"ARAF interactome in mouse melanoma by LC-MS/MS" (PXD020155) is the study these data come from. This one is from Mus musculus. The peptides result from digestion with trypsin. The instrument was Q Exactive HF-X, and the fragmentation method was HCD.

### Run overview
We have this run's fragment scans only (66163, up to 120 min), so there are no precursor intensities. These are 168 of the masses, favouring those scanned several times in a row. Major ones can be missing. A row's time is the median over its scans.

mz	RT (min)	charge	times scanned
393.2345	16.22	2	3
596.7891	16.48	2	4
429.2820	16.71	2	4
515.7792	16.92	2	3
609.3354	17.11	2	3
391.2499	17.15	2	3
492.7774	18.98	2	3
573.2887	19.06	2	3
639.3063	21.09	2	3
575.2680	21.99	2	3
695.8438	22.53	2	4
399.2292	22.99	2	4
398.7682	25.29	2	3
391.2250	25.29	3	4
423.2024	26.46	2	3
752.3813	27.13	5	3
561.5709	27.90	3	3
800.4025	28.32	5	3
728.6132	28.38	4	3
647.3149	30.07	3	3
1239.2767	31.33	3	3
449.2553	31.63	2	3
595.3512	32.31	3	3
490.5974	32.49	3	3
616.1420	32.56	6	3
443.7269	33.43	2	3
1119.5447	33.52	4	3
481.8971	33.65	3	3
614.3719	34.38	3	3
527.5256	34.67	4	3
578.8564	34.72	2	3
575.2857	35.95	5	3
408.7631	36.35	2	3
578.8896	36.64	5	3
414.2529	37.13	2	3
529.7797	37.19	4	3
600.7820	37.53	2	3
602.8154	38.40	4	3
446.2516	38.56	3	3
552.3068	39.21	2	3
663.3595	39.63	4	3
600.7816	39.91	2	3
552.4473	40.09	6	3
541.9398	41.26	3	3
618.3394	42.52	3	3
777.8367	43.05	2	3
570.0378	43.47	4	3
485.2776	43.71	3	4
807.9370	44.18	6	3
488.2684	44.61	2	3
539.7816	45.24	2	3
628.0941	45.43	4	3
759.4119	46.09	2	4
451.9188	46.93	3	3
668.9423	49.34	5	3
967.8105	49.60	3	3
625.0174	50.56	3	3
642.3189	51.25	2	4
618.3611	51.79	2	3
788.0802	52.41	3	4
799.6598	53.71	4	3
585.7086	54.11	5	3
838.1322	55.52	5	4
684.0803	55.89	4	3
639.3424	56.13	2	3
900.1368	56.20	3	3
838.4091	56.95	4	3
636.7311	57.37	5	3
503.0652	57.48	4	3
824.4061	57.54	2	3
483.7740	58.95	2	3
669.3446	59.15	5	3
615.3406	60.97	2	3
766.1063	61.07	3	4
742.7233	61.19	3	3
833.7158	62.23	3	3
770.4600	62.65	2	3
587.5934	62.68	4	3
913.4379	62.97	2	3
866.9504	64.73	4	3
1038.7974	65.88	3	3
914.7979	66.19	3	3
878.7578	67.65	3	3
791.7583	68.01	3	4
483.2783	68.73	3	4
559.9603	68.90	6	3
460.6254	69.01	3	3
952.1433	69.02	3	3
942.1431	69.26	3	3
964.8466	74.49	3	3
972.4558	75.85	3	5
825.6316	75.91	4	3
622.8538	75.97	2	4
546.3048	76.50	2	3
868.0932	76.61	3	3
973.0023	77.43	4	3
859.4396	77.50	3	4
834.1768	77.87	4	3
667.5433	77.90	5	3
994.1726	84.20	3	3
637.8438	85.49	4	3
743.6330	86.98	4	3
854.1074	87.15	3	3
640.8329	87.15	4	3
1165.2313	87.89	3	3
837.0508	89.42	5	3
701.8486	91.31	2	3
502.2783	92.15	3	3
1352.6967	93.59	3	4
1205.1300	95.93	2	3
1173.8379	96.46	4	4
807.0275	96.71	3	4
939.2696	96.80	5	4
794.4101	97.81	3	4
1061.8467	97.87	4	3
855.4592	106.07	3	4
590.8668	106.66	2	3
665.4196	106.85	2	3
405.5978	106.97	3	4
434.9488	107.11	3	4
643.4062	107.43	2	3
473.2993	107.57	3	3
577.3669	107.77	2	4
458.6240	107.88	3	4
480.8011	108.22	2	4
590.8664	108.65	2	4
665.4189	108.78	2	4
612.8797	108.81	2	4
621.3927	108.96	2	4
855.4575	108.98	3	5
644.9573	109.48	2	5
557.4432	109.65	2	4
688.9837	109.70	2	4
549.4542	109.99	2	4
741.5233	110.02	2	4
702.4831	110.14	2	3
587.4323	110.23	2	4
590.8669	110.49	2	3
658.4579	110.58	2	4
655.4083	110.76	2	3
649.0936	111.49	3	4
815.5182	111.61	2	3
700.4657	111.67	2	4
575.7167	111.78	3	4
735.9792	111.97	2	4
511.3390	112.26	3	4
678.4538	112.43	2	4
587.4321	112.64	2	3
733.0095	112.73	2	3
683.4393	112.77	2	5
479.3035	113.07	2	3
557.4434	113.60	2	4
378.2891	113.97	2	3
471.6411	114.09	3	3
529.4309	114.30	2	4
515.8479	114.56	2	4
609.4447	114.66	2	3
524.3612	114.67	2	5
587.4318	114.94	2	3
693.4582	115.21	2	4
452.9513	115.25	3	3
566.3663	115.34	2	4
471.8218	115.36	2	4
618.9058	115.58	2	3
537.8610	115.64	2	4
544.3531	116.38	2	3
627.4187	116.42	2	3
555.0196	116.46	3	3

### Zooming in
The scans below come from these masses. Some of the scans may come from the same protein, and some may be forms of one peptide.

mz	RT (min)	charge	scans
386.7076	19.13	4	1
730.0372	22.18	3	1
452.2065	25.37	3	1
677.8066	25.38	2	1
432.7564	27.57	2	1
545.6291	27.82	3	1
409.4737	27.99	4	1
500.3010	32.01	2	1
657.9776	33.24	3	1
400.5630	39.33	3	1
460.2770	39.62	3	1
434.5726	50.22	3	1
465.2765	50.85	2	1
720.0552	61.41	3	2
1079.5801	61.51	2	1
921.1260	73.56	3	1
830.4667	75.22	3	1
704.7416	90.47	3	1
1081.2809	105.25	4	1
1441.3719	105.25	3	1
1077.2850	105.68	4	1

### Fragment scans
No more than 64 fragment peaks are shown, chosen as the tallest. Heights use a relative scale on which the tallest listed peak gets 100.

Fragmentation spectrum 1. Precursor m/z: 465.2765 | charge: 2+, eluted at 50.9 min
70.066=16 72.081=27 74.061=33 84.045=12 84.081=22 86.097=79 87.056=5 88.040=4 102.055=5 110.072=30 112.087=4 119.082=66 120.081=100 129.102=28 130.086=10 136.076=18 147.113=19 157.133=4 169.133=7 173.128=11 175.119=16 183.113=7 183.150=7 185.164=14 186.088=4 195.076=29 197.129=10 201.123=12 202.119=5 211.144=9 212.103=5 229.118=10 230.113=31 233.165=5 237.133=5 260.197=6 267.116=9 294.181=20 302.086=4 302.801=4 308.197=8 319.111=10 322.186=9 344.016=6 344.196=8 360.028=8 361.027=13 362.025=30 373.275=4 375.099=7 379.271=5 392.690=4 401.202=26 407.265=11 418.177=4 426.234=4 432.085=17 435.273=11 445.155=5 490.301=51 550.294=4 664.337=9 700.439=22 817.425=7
Fragment annotation: y1+ = 147.113; y2+ = 294.181; y4+ = 490.301; y6+ = 700.439; b2+ = 230.113; y1-H2O+ = 129.102; y1-NH3+ = 130.086; b2-H2O+ = 212.103; a1+ = 74.061; a2+ = 202.119; int PV-CO = 169.133; int PL-CO = 183.150; int PV = 197.129; int PL = 211.144; int PLP = 308.197; int PVF = 344.196; int PLPV = 407.265; imm(P) = 70.066; imm(V) = 72.081; imm(Q-NH3) = 84.045; imm(K-NH3) = 84.081; imm(L/I) = 86.097; imm(F) = 120.081
Best match: TQPLPVFK
Confidence in the match: high, 98%
From: Lysine-specific demethylase 9 (Rsbn1, Q80T69)

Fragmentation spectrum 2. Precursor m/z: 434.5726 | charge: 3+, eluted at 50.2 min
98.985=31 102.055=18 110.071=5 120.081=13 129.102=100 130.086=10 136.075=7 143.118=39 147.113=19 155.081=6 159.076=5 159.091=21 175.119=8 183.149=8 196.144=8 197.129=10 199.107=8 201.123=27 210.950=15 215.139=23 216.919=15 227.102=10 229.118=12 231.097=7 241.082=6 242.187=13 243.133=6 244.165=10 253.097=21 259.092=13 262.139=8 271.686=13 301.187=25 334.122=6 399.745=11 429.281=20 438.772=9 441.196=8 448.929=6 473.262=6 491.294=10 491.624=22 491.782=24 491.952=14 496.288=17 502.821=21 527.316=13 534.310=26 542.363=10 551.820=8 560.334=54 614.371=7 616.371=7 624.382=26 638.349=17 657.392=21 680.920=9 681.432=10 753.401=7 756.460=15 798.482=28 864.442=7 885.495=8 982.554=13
Fragment annotation: y1+ = 147.113; y7+ = 798.482; y7++ = 399.745; y8++ = 473.262; y1-H2O+ = 129.102; y1-NH3+ = 130.086; a2+ = 143.118; imm(E) = 102.055; imm(W) = 159.091
Best match: GLWM[+15.9949]PLGREVK
Confidence in the match: fairly high, 90%
From: Retinitis pigmentosa 9 protein homolog (rp9, P97762)
Likely co-fragmented peptide: VEGEIKVPEVDIKGPK, charge 4, m/z 435.00; its peaks: b2+ = 229.118; y2+ = 244.165; y3+ = 301.187; y4+ = 429.281; y5+ = 542.363; y6+ = 657.392; y7+ = 756.460; y9+ = 982.554

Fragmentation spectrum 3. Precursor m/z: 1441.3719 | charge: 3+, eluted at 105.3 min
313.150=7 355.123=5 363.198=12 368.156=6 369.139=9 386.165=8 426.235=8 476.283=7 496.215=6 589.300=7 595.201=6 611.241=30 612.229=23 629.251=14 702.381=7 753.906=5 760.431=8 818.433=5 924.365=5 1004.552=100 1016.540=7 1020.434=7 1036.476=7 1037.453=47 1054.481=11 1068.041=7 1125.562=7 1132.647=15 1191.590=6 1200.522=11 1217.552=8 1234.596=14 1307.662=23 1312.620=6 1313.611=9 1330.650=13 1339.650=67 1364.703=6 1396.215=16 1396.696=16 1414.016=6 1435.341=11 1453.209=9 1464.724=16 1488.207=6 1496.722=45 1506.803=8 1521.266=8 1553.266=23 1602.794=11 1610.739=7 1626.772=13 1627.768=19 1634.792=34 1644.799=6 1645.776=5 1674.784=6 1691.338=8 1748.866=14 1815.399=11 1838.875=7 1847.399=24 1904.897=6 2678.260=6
Fragment annotation: y3+ = 363.198; y4+ = 476.283; y7+ = 760.431; y9+ = 1004.552; y10+ = 1132.647; y13+ = 1506.803; y13++ = 753.906; y14++ = 818.433; y18++ = 1068.041; y19++ = 1125.562; y21++ = 1234.596; y23++ = 1339.650; y24++ = 1396.215; y25++ = 1453.209; y26++ = 1496.722; y27++ = 1553.266; y28++ = 1634.792; y29++ = 1691.338; y32++ = 1847.399; b3+ = 386.165; b5+ = 629.251; b9+ = 1054.481; b10+ = 1217.552; b11+ = 1330.650; b14+ = 1644.799; y23-CH4SO++ = 1307.662; y26-NH3++ = 1488.207; b3-H2O+ = 368.156; b3-NH3+ = 369.139; b4-H2O+ = 496.215; b5-H2O+ = 611.241; b5-NH3+ = 612.229; b8-NH3+ = 924.365; b9-H2O+ = 1036.476; b9-NH3+ = 1037.453; b10-NH3+ = 1200.522; b11-H2O+ = 1312.620; b11-NH3+ = 1313.611; b14-H2O+ = 1626.772; b14-NH3+ = 1627.768; prec-H2O+++ = 1435.341; int PTN = 313.150; int PTNL = 426.235; int PTNLY = 589.300; int PTNLYI = 702.381
Best match: QQEQDPTNLYISNLPLSMDEQELENM[+15.9949]LKPFGQVISTR
Confidence in the match: high, 99%
From: RNA-binding motif, single-stranded-interacting protein 1 (Rbms1, Q91W59)

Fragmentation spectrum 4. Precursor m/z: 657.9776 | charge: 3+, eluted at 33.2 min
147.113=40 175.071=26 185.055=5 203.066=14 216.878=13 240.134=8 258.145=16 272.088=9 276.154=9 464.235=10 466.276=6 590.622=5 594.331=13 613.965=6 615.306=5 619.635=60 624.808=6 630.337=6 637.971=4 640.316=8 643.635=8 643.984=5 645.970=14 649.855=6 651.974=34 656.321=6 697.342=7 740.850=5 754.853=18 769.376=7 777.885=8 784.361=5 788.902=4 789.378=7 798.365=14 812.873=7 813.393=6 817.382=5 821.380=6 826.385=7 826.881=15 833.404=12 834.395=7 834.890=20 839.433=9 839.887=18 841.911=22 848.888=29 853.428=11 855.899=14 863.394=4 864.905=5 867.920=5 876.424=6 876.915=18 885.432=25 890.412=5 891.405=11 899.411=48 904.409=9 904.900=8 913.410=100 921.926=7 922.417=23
Fragment annotation: y1+ = 147.113; y2+ = 276.154; y4+ = 464.235; y12++ = 656.321; y14++ = 777.885; y16++ = 841.911; y17++ = 885.432; y17+++ = 590.622; y18+++ = 619.635; b2+ = 203.066; b9+ = 817.382; b13++ = 624.808; b15++ = 754.853; b16++ = 798.365; b17++ = 848.888; b18++ = 913.410; y2-H2O+ = 258.145; y7-NH3+ = 863.394; y14-NH3++ = 769.376; y16-NH3++ = 833.404; y17-H2O++ = 876.424; y17-NH3++ = 876.915; b2-H2O+ = 185.055; b3-H2O+ = 272.088; b17-H2O++ = 839.887; b18-H2O++ = 904.409; b18-NH3++ = 904.900; a2+ = 175.071; a9+ = 789.378; prec-H2O+++ = 651.974
Best match: DSSGASRGVGFARMESTEK
Confidence in the match: high, 99%
From: RNA-binding motif, single-stranded-interacting protein 1 (Rbms1, Q91W59)

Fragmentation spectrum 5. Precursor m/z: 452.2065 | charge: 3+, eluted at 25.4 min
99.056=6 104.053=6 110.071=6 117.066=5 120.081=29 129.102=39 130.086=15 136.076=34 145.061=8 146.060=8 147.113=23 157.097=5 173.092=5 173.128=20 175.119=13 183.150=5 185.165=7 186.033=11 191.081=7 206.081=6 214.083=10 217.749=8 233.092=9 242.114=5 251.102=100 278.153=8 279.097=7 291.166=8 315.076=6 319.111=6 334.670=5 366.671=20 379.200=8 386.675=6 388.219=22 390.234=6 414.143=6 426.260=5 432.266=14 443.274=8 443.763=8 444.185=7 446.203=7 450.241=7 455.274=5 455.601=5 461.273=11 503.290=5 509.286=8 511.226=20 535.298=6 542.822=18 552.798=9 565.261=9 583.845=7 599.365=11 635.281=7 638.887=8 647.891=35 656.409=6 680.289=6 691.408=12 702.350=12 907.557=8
Fragment annotation: y1+ = 147.113; y2+ = 278.153; y3+ = 379.200; y4+ = 450.241; y5+ = 565.261; y6+ = 680.289; y1-H2O+ = 129.102; y1-NH3+ = 130.086; b4-NH3+ = 511.226; b6-H2O++ = 386.675; b7-H2O++ = 444.185; prec-H2O+++ = 446.203; imm(M) = 104.053; imm(F) = 120.081
Best match: QERNFDDATMK
Confidence in the match: high, 99%
From: Calponin-2 (Cnn2, Q08093)

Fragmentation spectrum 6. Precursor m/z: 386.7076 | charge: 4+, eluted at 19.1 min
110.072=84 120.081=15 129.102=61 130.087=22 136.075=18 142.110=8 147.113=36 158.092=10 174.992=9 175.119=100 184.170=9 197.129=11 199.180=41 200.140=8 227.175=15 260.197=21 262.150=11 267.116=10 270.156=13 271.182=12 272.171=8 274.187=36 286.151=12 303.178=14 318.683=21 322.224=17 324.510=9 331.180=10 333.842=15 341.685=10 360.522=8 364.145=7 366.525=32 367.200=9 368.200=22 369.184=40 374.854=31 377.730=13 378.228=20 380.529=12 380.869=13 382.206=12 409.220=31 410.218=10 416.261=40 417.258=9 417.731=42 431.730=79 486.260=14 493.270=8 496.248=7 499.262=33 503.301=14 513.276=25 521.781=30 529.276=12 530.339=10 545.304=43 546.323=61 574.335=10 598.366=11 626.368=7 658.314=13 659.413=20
Fragment annotation: y1+ = 175.119; y2+ = 303.178; y3+ = 416.261; y4+ = 545.304; y5++ = 341.685; b4++ = 270.156; b5++ = 318.683; b7++ = 431.730; b8+++ = 333.842; y1-NH3+ = 158.092; y2-NH3+ = 286.151; prec-H2O++++ = 382.206; imm(H) = 110.072
Best match: RPREPPEHELQR
Confidence in the match: high, 99%
From: Retinitis pigmentosa 9 protein homolog (rp9, P97762)

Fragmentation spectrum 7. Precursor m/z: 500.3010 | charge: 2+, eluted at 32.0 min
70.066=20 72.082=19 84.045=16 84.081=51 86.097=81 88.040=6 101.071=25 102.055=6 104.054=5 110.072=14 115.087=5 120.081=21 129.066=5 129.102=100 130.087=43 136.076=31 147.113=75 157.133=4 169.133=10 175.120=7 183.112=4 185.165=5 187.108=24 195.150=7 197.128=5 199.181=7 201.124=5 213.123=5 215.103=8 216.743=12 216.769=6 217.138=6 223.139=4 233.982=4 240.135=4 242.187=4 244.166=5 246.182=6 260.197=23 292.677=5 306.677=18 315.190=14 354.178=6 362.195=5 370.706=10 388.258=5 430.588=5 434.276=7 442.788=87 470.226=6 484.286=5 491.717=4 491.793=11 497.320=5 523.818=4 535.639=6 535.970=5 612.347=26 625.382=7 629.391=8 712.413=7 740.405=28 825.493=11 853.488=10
Fragment annotation: y1+ = 147.113; y2+ = 260.197; y3+ = 388.258; y7++ = 442.788; b2+ = 215.103; b4+ = 484.286; b5+ = 612.347; b5++ = 306.677; b6+ = 740.405; b6++ = 370.706; b7+ = 853.488; y1-H2O+ = 129.102; y1-NH3+ = 130.087; y2-H2O+ = 242.187; y7-NH3++ = 434.276; b3-NH3+ = 354.178; b6-NH3++ = 362.195; a1+ = 88.040; a2+ = 187.108; a6+ = 712.413; a7+ = 825.493; prec-NH3++ = 491.793; int VRIQ = 497.320; imm(V) = 72.082; imm(Q-NH3) = 84.045; imm(K-NH3) = 84.081; imm(L/I) = 86.097; imm(Q) = 101.071
Best match: DVRIQQLK
Confidence in the match: high, 99%
From: Retinitis pigmentosa 9 protein homolog (rp9, P97762)

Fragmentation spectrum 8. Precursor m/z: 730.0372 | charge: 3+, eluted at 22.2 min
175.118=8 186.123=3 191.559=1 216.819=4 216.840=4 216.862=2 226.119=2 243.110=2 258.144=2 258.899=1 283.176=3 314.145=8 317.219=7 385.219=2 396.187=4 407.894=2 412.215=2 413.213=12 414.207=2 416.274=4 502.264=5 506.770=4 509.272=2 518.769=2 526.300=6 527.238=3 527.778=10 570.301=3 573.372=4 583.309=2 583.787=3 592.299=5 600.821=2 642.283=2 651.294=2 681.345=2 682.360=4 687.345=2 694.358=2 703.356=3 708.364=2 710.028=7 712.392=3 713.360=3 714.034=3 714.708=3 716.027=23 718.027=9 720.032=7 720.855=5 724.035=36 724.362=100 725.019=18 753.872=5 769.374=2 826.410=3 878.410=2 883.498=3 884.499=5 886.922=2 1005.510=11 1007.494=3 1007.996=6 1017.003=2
Compared with scan 6, this peptide measures about 644.29 Da heavier. The peaks in common include that scan's y1+. Shifted by that mass, divided by the ion's charge: that scan's b4++ to 592.299 (b11++ here), b7++ to 753.872 (b14++ here).
Fragment annotation: y1+ = 175.118; y5+ = 682.360; y8+ = 1005.510; y11++ = 694.358; b10++ = 527.778; b11++ = 592.299; b14++ = 753.872; b16++ = 886.922; b18++ = 1007.494; b7-H2O++ = 314.145; b10-H2O++ = 518.769; b11-NH3++ = 583.787; b16-NH3++ = 878.410; prec-H2O+++ = 724.035; prec-NH3+++ = 724.362; b18++ iso1 = 1007.996
Best match: [+42.0106]-SSGAGSRRPREPPEHELQR
Confidence in the match: fairly high, 90%
From: Retinitis pigmentosa 9 protein homolog (rp9, P97762)

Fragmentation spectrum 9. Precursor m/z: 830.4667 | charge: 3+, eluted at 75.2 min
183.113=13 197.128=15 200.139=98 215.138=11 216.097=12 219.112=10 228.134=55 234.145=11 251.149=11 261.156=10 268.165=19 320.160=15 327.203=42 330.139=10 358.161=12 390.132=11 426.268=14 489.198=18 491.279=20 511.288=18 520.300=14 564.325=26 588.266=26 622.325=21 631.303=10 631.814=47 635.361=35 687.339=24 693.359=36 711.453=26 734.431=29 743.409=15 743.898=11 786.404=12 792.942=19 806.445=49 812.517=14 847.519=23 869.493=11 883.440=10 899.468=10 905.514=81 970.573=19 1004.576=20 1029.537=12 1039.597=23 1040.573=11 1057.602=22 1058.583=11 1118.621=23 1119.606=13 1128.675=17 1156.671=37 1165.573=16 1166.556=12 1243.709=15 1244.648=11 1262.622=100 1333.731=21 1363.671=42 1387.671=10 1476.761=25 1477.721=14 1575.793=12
Fragment annotation: y2+ = 234.145; y5+ = 491.279; y6+ = 622.325; y7+ = 693.359; y8+ = 806.445; y9+ = 905.514; y10+ = 1004.576; y11+ = 1118.621; y13+ = 1333.731; b6+ = 711.453; b9+ = 970.573; b10+ = 1057.602; b11+ = 1156.671; b12+ = 1243.709; b14++ = 743.409; b15++ = 792.942; b10-H2O+ = 1039.597; b10-NH3+ = 1040.573; b10-H2O++ = 520.300; b22-H2O++ = 1119.606; a11+ = 1128.675; int SQN = 330.139
Best match: RLIQSITGTSVSQNVVIAMSGISK
Confidence in the match: high, 99%
From: Transcription initiation factor TFIID subunit 11 (Taf11, Q99JX1)

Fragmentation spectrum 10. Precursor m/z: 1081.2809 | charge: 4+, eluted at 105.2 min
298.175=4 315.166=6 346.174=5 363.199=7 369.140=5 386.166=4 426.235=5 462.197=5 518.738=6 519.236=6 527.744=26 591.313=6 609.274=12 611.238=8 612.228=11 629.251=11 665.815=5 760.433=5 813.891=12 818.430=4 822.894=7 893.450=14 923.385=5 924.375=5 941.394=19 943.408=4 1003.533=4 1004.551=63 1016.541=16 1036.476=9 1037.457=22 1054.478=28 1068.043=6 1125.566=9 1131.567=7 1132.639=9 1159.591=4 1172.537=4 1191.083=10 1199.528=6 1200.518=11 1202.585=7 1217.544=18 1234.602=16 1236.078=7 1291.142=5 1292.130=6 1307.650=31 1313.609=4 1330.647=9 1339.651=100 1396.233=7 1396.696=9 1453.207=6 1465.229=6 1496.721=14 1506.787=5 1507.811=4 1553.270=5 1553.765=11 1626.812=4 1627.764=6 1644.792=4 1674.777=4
Same neutral mass as scan 3, at another charge and at about the same time. Shared peaks include that scan's y14++, y18++, y19++, y21++, y23++, y25++, y26++ and y27++.
Fragment annotation: y3+ = 363.199; y7+ = 760.433; y9+ = 1004.551; y10+ = 1132.639; y13+ = 1506.787; y14++ = 818.430; y17++ = 1003.533; y18++ = 1068.043; y19++ = 1125.566; y20++ = 1191.083; y21++ = 1234.602; y22++ = 1291.142; y23++ = 1339.651; y23+++ = 893.450; y25++ = 1453.207; y26++ = 1496.721; y27++ = 1553.270; b3+ = 386.166; b5+ = 629.251; b8+ = 941.394; b9+ = 1054.478; b10+ = 1217.544; b11+ = 1330.647; b14+ = 1644.792; y3-NH3+ = 346.174; b3-NH3+ = 369.140; b5-H2O+ = 611.238; b5-NH3+ = 612.228; b8-H2O+ = 923.385; b8-NH3+ = 924.375; b9-H2O+ = 1036.476; b9-NH3+ = 1037.457; b10-H2O+ = 1199.528; b10-NH3+ = 1200.518; b11-NH3+ = 1313.609; b14-NH3+ = 1627.764; int PLS = 298.175; int ISN = 315.166; int PTNL = 426.235; y27++ iso1 = 1553.765
Best match: QQEQDPTNLYISNLPLSMDEQELENM[+15.9949]LKPFGQVISTR
Confidence in the match: high, 99%
From: RNA-binding motif, single-stranded-interacting protein 1 (Rbms1, Q91W59)

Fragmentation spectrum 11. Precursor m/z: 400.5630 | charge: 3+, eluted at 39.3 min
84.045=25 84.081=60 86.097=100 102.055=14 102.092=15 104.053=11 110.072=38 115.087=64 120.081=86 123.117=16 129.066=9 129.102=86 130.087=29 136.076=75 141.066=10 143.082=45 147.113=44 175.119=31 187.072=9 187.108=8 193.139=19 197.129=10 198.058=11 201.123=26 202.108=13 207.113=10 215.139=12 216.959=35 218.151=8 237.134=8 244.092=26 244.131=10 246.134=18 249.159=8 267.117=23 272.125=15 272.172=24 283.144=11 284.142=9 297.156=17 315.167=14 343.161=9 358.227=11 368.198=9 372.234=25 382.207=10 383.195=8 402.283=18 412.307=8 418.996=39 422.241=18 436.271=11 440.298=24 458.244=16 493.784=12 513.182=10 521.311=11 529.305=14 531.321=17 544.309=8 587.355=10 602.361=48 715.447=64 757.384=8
Fragment annotation: y1+ = 147.113; y3+ = 402.283; y4+ = 531.321; y5+ = 602.361; y6+ = 715.447; y6++ = 358.227; y8++ = 436.271; y9++ = 493.784; y10++ = 529.305; b2+ = 143.082; y1-H2O+ = 129.102; y1-NH3+ = 130.087; a2+ = 115.087; int ADG = 244.092; int DGV = 272.125; int ADGV = 343.161; imm(E-H2O) = 84.045; imm(K-NH3) = 84.081; imm(L/I) = 86.097; imm(E) = 102.055
Best match: AAADGVLAEVRK
Confidence in the match: high, 99%
From: Programmed cell death protein 7 (Pdcd7, Q9WTY1)

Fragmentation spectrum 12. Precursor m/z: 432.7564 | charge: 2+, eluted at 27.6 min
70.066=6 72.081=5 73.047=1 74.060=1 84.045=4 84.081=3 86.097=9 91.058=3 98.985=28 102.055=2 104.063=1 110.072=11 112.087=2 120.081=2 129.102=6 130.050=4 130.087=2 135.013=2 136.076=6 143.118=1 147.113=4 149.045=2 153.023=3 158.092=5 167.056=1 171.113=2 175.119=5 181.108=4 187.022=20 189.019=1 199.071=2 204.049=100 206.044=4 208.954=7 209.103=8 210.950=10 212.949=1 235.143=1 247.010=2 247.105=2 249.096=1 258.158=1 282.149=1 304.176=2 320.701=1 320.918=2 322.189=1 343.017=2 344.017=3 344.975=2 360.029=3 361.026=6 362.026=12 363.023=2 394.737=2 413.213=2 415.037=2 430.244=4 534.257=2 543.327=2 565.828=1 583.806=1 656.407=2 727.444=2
Fragment annotation: y1+ = 175.119; y4+ = 430.244; y5+ = 543.327; y6+ = 656.407; y7+ = 727.444; b2+ = 209.103; b3+ = 322.189; y1-NH3+ = 158.092; y2-H2O+ = 258.158; y4-NH3+ = 413.213; b3-H2O+ = 304.176; a2+ = 181.108; imm(P) = 70.066; imm(T) = 74.060; imm(L/I) = 86.097; imm(H) = 110.072; imm(R-NH3) = 112.087
Best match: HALIPGTR
Confidence in the match: high, 99%
From: Zinc finger BED domain-containing protein 6 (Zbed6, D2EAC2)

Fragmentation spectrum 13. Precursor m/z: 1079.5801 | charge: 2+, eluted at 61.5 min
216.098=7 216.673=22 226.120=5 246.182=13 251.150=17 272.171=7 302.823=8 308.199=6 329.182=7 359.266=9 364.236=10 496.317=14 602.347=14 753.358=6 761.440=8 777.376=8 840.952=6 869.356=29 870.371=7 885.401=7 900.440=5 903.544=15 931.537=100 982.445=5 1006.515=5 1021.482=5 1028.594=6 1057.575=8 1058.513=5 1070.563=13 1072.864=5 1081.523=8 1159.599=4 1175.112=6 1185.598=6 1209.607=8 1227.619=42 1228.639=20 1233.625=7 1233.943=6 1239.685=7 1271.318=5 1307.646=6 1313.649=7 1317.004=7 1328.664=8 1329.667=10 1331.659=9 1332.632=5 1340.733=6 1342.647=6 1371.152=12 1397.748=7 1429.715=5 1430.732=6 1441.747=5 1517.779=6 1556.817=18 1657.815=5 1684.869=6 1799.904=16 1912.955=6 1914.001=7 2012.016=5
Fragment annotation: y2+ = 246.182; y3+ = 359.266; y5+ = 602.347; y11+ = 1227.619; y13+ = 1397.748; b2+ = 216.098; b3+ = 329.182; b6+ = 761.440; b8+ = 931.537; b9+ = 1028.594; b11+ = 1239.685; b12+ = 1340.733; b14+ = 1556.817; b15+ = 1684.869; b16+ = 1799.904; b16++ = 900.440; b17+ = 1912.955; b18+ = 2012.016; b18++ = 1006.515; y11-H2O+ = 1209.607; a8+ = 903.544; prec-H2O++ = 1070.563; int LPP = 308.199
Best match: TNLYIRGLPPNTTDQDLVK
Confidence in the match: high, 99%
From: RNA-binding motif, single-stranded-interacting protein 1 (Rbms1, Q91W59)

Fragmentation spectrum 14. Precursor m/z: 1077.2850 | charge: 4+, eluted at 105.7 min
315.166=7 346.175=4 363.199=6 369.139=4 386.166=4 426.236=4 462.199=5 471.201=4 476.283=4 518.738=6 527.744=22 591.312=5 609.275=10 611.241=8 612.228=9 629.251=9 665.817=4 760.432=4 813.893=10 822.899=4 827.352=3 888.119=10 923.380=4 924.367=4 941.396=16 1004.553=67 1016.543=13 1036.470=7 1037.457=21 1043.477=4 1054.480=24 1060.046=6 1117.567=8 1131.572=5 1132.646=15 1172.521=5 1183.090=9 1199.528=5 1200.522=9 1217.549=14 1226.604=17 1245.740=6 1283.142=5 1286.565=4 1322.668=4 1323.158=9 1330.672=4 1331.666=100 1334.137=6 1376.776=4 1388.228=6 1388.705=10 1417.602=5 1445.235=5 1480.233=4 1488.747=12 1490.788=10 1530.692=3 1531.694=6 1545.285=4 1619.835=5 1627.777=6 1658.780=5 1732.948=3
Compared with scan 3, the neutral mass is about 15.98 Da lighter. Recurring here: scan 3's b5+, b9+, b10+, y3+, y4+, y7+, y9+ and y10+. Shifted by that mass, divided by the ion's charge: scan 3's y18++ to 1060.046, y19++ to 1117.567, y21++ to 1226.604, y23++ to 1331.666, y24++ to 1388.228.
Fragment annotation: y3+ = 363.199; y4+ = 476.283; y7+ = 760.432; y9+ = 1004.553; y10+ = 1132.646; y11+ = 1245.740; y12+ = 1376.776; y14+ = 1619.835; y15+ = 1732.948; y18++ = 1060.046; y19++ = 1117.567; y20++ = 1183.090; y21++ = 1226.604; y22++ = 1283.142; y23++ = 1331.666; y23+++ = 888.119; y24++ = 1388.228; y25++ = 1445.235; y26++ = 1488.747; y27++ = 1545.285; b3+ = 386.166; b5+ = 629.251; b7+ = 827.352; b8+ = 941.396; b9+ = 1054.480; b10+ = 1217.549; b13+ = 1531.694; y3-NH3+ = 346.175; y23-H2O++ = 1322.668; y23-NH3++ = 1323.158; y26-NH3++ = 1480.233; b3-NH3+ = 369.139; b5-H2O+ = 611.241; b5-NH3+ = 612.228; b8-H2O+ = 923.380; b8-NH3+ = 924.367; b9-H2O+ = 1036.470; b9-NH3+ = 1037.457; b10-H2O+ = 1199.528; b10-NH3+ = 1200.522; b14-NH3+ = 1627.777; int ISN = 315.166; int PTNL = 426.236
Best match: QQEQDPTNLYISNLPLSMDEQELENMLKPFGQVISTR
Confidence in the match: high, 99%
From: RNA-binding motif, single-stranded-interacting protein 1 (Rbms1, Q91W59)

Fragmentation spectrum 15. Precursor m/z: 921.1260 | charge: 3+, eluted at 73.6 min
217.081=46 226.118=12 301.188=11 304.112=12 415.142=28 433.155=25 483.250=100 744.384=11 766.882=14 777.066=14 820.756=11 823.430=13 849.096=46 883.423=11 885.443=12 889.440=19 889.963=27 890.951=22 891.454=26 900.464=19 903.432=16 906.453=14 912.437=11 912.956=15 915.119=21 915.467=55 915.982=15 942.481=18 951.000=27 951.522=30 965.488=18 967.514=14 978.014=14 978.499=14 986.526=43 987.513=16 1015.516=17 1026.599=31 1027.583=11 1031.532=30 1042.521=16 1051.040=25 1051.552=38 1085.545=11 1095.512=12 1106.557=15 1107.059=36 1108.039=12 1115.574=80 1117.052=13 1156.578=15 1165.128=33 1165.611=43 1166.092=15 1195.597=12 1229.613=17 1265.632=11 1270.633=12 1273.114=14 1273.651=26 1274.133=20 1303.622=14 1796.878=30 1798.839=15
Fragment annotation: y7+ = 965.488; y7++ = 483.250; y12++ = 766.882; y13++ = 823.430; y16++ = 951.000; y17++ = 986.526; y18++ = 1051.040; y19++ = 1115.574; y20++ = 1165.128; y22+++ = 849.096; b2+ = 217.081; b3+ = 304.112; b4+ = 433.155; b12+ = 1229.613; b17+ = 1796.878; y16-NH3++ = 942.481; y17-NH3++ = 978.014; y18-NH3++ = 1042.521; y19-H2O++ = 1106.557; y19-NH3++ = 1107.059; y20-NH3++ = 1156.578; b4-H2O+ = 415.142; prec-H2O+++ = 915.119
Best match: SESEVEEAAAIIAQRPDNPREFFR
Confidence in the match: fairly high, 90%
From: Drebrin (Dbn1, Q9QXS6)

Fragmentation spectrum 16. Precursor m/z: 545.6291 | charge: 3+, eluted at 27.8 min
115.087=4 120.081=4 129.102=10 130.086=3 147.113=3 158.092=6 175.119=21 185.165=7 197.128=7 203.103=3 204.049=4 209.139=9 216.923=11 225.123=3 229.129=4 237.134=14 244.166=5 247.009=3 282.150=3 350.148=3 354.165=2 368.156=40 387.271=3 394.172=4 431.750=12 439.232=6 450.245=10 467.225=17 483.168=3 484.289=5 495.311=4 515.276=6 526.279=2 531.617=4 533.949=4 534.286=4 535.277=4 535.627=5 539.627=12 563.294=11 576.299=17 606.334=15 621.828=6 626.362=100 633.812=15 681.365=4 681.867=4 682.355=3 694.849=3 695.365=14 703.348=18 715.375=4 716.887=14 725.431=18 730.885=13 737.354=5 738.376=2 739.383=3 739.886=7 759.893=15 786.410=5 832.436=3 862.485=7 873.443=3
Fragment annotation: y1+ = 175.119; y4+ = 450.245; y6+ = 606.334; y12++ = 576.299; y13++ = 633.812; b4+ = 484.289; b7+ = 715.375; b8+ = 786.410; b9+ = 873.443; b10++ = 515.276; b13++ = 621.828; b14++ = 695.365; b15++ = 730.885; y1-NH3+ = 158.092; y2-NH3+ = 229.129; y8-NH3+ = 832.436; y14-NH3++ = 703.348; y15-NH3++ = 759.893; b11-NH3++ = 535.277; a2+ = 185.165; prec-H2O+++ = 539.627; imm(F) = 120.081
Best match: VLRDSSGASRGVGFAR
Confidence in the match: high, 99%
From: RNA-binding motif, single-stranded-interacting protein 1 (Rbms1, Q91W59)

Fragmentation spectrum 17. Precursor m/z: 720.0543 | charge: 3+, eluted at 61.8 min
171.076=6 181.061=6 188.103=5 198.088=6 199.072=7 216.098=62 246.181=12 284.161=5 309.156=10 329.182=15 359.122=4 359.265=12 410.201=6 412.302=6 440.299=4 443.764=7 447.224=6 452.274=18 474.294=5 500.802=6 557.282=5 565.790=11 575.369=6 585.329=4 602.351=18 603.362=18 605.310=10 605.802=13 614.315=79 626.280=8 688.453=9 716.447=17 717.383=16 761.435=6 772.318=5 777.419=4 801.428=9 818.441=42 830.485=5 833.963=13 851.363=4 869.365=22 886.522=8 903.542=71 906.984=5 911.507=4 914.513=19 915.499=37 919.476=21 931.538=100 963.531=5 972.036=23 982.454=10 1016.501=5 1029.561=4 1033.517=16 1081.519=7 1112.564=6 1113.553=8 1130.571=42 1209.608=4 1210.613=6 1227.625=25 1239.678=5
Same neutral mass as scan 13, at another charge and at about the same time. Recurring here: scan 13's b3+, b6+, b8+, b11+, y2+, y3+, y5+ and y11+.
Fragment annotation: y2+ = 246.181; y3+ = 359.265; y4+ = 474.294; y5+ = 602.351; y6+ = 717.383; y8+ = 919.476; y9+ = 1033.517; y10+ = 1130.571; y10++ = 565.790; y11+ = 1227.625; y11++ = 614.315; y14++ = 777.419; y15++ = 833.963; y16++ = 915.499; y17++ = 972.036; b2+ = 216.098; b3+ = 329.182; b6+ = 761.435; b8+ = 931.538; b11+ = 1239.678; y5-NH3+ = 585.329; y9-NH3+ = 1016.501; y10-H2O+ = 1112.564; y10-NH3+ = 1113.553; y10-NH3++ = 557.282; y11-H2O+ = 1209.608; y11-NH3+ = 1210.613; y11-H2O++ = 605.310; y11-NH3++ = 605.802; y16-NH3++ = 906.984; y17-NH3++ = 963.531; b2-H2O+ = 198.088; b2-NH3+ = 199.072; b7-NH3+ = 801.428; b8-NH3+ = 914.513; a2+ = 188.103; a8+ = 903.542; int PPN = 309.156; int DQD = 359.122; int IRGL = 440.299; int PPNTTD = 626.280
Best match: TNLYIRGLPPNTTDQDLVK
Confidence in the match: high, 99%
From: RNA-binding motif, single-stranded-interacting protein 1 (Rbms1, Q91W59)

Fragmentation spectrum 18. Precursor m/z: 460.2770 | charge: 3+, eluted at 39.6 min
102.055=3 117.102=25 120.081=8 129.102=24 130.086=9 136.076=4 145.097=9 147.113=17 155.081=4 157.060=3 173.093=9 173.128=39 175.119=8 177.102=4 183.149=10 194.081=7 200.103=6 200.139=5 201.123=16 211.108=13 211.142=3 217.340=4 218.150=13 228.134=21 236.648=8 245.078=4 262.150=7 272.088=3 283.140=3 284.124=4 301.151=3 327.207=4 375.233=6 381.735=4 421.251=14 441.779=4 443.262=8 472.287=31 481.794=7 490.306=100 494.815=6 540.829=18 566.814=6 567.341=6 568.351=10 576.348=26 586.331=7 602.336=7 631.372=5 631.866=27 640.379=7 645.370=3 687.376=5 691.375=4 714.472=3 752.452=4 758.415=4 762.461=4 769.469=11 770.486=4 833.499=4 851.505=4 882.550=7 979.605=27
Fragment annotation: no ion series assigned
Best match: unidentified
Some peaks fit a peptide that may have been co-isolated: SLSSDEATNPISR, charge 3, m/z 459.56; its peaks: y1+ = 175.119; b2+ = 201.123; y2+ = 262.150; y3+ = 375.233; y4+ = 472.287; y5+ = 586.331; y6+ = 687.376; y7+ = 758.415

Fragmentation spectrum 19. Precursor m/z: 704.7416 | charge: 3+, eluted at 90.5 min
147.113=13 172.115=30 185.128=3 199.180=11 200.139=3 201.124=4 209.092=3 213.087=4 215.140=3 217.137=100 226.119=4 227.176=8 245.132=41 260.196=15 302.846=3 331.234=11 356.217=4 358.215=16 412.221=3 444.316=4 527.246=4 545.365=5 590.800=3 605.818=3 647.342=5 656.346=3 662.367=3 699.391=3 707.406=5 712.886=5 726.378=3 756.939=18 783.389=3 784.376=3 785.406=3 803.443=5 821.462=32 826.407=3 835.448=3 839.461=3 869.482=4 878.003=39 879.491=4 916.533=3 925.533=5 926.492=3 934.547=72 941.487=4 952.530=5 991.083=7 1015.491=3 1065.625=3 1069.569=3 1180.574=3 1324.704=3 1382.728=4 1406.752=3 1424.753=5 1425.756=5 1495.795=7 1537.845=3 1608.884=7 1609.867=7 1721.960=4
Fragment annotation: y1+ = 147.113; y2+ = 260.196; y3+ = 331.234; y4+ = 444.316; y5+ = 545.365; y7+ = 803.443; y8+ = 916.533; y12++ = 707.406; y13++ = 756.939; y14++ = 821.462; y15++ = 878.003; y16++ = 934.547; y17++ = 991.083; b2+ = 245.132; b3+ = 358.215; y15-NH3++ = 869.482; y16-H2O++ = 925.533; a2+ = 217.137; int LA = 185.128; int IL-CO = 199.180; int TL = 215.140; int IL = 227.176; int LLE = 356.217
Best match: MILLEVNNRIIEETLALK
Confidence in the match: high, 99%
From: Actin-related protein 2/3 complex subunit 2 (Arpc2, Q9CVB6)

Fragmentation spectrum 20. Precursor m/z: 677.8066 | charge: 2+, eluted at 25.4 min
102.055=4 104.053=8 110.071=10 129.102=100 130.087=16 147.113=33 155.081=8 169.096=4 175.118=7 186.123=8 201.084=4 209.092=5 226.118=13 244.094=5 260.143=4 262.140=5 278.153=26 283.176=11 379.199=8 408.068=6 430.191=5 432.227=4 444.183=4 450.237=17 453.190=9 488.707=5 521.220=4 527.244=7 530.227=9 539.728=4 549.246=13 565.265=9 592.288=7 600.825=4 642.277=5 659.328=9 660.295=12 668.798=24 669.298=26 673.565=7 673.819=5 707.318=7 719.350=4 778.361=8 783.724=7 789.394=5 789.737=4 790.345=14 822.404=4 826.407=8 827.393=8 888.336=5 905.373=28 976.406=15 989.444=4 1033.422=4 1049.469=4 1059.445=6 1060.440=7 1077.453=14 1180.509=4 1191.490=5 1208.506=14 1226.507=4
The same neutral mass as scan 5, in a different charge state and at about the same time. Shared peaks include that scan's y1+, y2+, y3+, y4+ and y5+.
Fragment annotation: y1+ = 147.113; y2+ = 278.153; y3+ = 379.199; y4+ = 450.237; y5+ = 565.265; b6+ = 790.345; b7+ = 905.373; b7++ = 453.190; b8+ = 976.406; b8++ = 488.707; b9+ = 1077.453; b10+ = 1208.506; y1-H2O+ = 129.102; y1-NH3+ = 130.087; y2-H2O+ = 260.143; y4-H2O+ = 432.227; b7-NH3+ = 888.336; b7-H2O++ = 444.183; b9-H2O+ = 1059.445; b9-NH3+ = 1060.440; b9-H2O++ = 530.227; a9+ = 1049.469; a10+ = 1180.509; prec-H2O++ = 668.798; prec-NH3++ = 669.298; imm(E) = 102.055; imm(M) = 104.053
Best match: QERNFDDATMK
Confidence in the match: high, 99%
From: Calponin-2 (Cnn2, Q08093)

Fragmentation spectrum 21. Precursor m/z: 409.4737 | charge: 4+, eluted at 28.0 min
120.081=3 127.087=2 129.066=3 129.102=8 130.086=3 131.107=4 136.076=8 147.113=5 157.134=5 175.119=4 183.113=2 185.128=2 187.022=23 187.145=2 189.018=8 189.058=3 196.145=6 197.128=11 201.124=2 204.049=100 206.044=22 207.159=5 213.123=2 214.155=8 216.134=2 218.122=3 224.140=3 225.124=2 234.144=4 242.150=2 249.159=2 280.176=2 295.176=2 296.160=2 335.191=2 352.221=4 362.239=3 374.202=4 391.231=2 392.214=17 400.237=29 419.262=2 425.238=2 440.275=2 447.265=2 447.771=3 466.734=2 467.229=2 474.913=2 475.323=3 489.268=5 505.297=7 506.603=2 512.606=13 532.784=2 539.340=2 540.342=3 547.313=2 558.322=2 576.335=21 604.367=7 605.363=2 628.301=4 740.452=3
Fragment annotation: y1+ = 175.119; y8++ = 425.238; y10++ = 489.268; y11++ = 532.784; y14+++ = 474.913; y15+++ = 512.606; imm(F) = 120.081
Best match: VLRDSSGASRGVGFAR
Confidence in the match: fairly high, 90%
From: RNA-binding motif, single-stranded-interacting protein 1 (Rbms1, Q91W59)
Likely co-fragmented peptide: QIALGTSK, charge 2, m/z 409.24; its peaks: y1+ = 147.113; y2+ = 234.144; b2+ = 242.150; y3+ = 335.191; y4+ = 392.214; y5+ = 505.297; y6+ = 576.335

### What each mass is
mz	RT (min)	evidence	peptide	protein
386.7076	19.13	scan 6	RPREPPEHELQR	rp9
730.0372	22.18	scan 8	[+42.0106]-SSGAGSRRPREPPEHELQR	rp9
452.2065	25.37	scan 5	QERNFDDATMK	Cnn2
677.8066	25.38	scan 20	QERNFDDATMK	Cnn2
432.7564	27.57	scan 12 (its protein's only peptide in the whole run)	HALIPGTR	Zbed6 (rests on one peptide)
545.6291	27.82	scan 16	VLRDSSGASRGVGFAR	Rbms1
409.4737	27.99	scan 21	VLRDSSGASRGVGFAR	Rbms1
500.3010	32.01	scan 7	DVRIQQLK	rp9
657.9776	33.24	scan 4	DSSGASRGVGFARMESTEK	Rbms1
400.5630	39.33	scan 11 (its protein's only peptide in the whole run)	AAADGVLAEVRK	Pdcd7 (rests on one peptide)
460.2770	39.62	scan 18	unassigned	-
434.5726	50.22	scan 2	GLWM[+15.9949]PLGREVK	rp9
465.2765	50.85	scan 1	TQPLPVFK	Rsbn1
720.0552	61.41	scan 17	TNLYIRGLPPNTTDQDLVK	Rbms1
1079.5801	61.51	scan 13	TNLYIRGLPPNTTDQDLVK	Rbms1
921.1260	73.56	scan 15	SESEVEEAAAIIAQRPDNPREFFR	Dbn1
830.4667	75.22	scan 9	RLIQSITGTSVSQNVVIAMSGISK	Taf11
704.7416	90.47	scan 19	MILLEVNNRIIEETLALK	Arpc2
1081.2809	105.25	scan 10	QQEQDPTNLYISNLPLSMDEQELENM[+15.9949]LKPFGQVISTR	Rbms1
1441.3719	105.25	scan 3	QQEQDPTNLYISNLPLSMDEQELENM[+15.9949]LKPFGQVISTR	Rbms1
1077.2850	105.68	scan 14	QQEQDPTNLYISNLPLSMDEQELENMLKPFGQVISTR	Rbms1

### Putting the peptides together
- Scans 2, 6, 7 and 8: 4 peptides of Retinitis pigmentosa 9 protein homolog (rp9, P97762). These scans cover residues 2-20, 83-93 and 146-153 of its 213 residues.
- Scans 3, 4, 10, 13, 14, 16, 17 and 21: 4 peptides of RNA-binding motif, single-stranded-interacting protein 1 (Rbms1, Q91W59). These scans cover residues 62-80 and 135-193 of its 403 residues.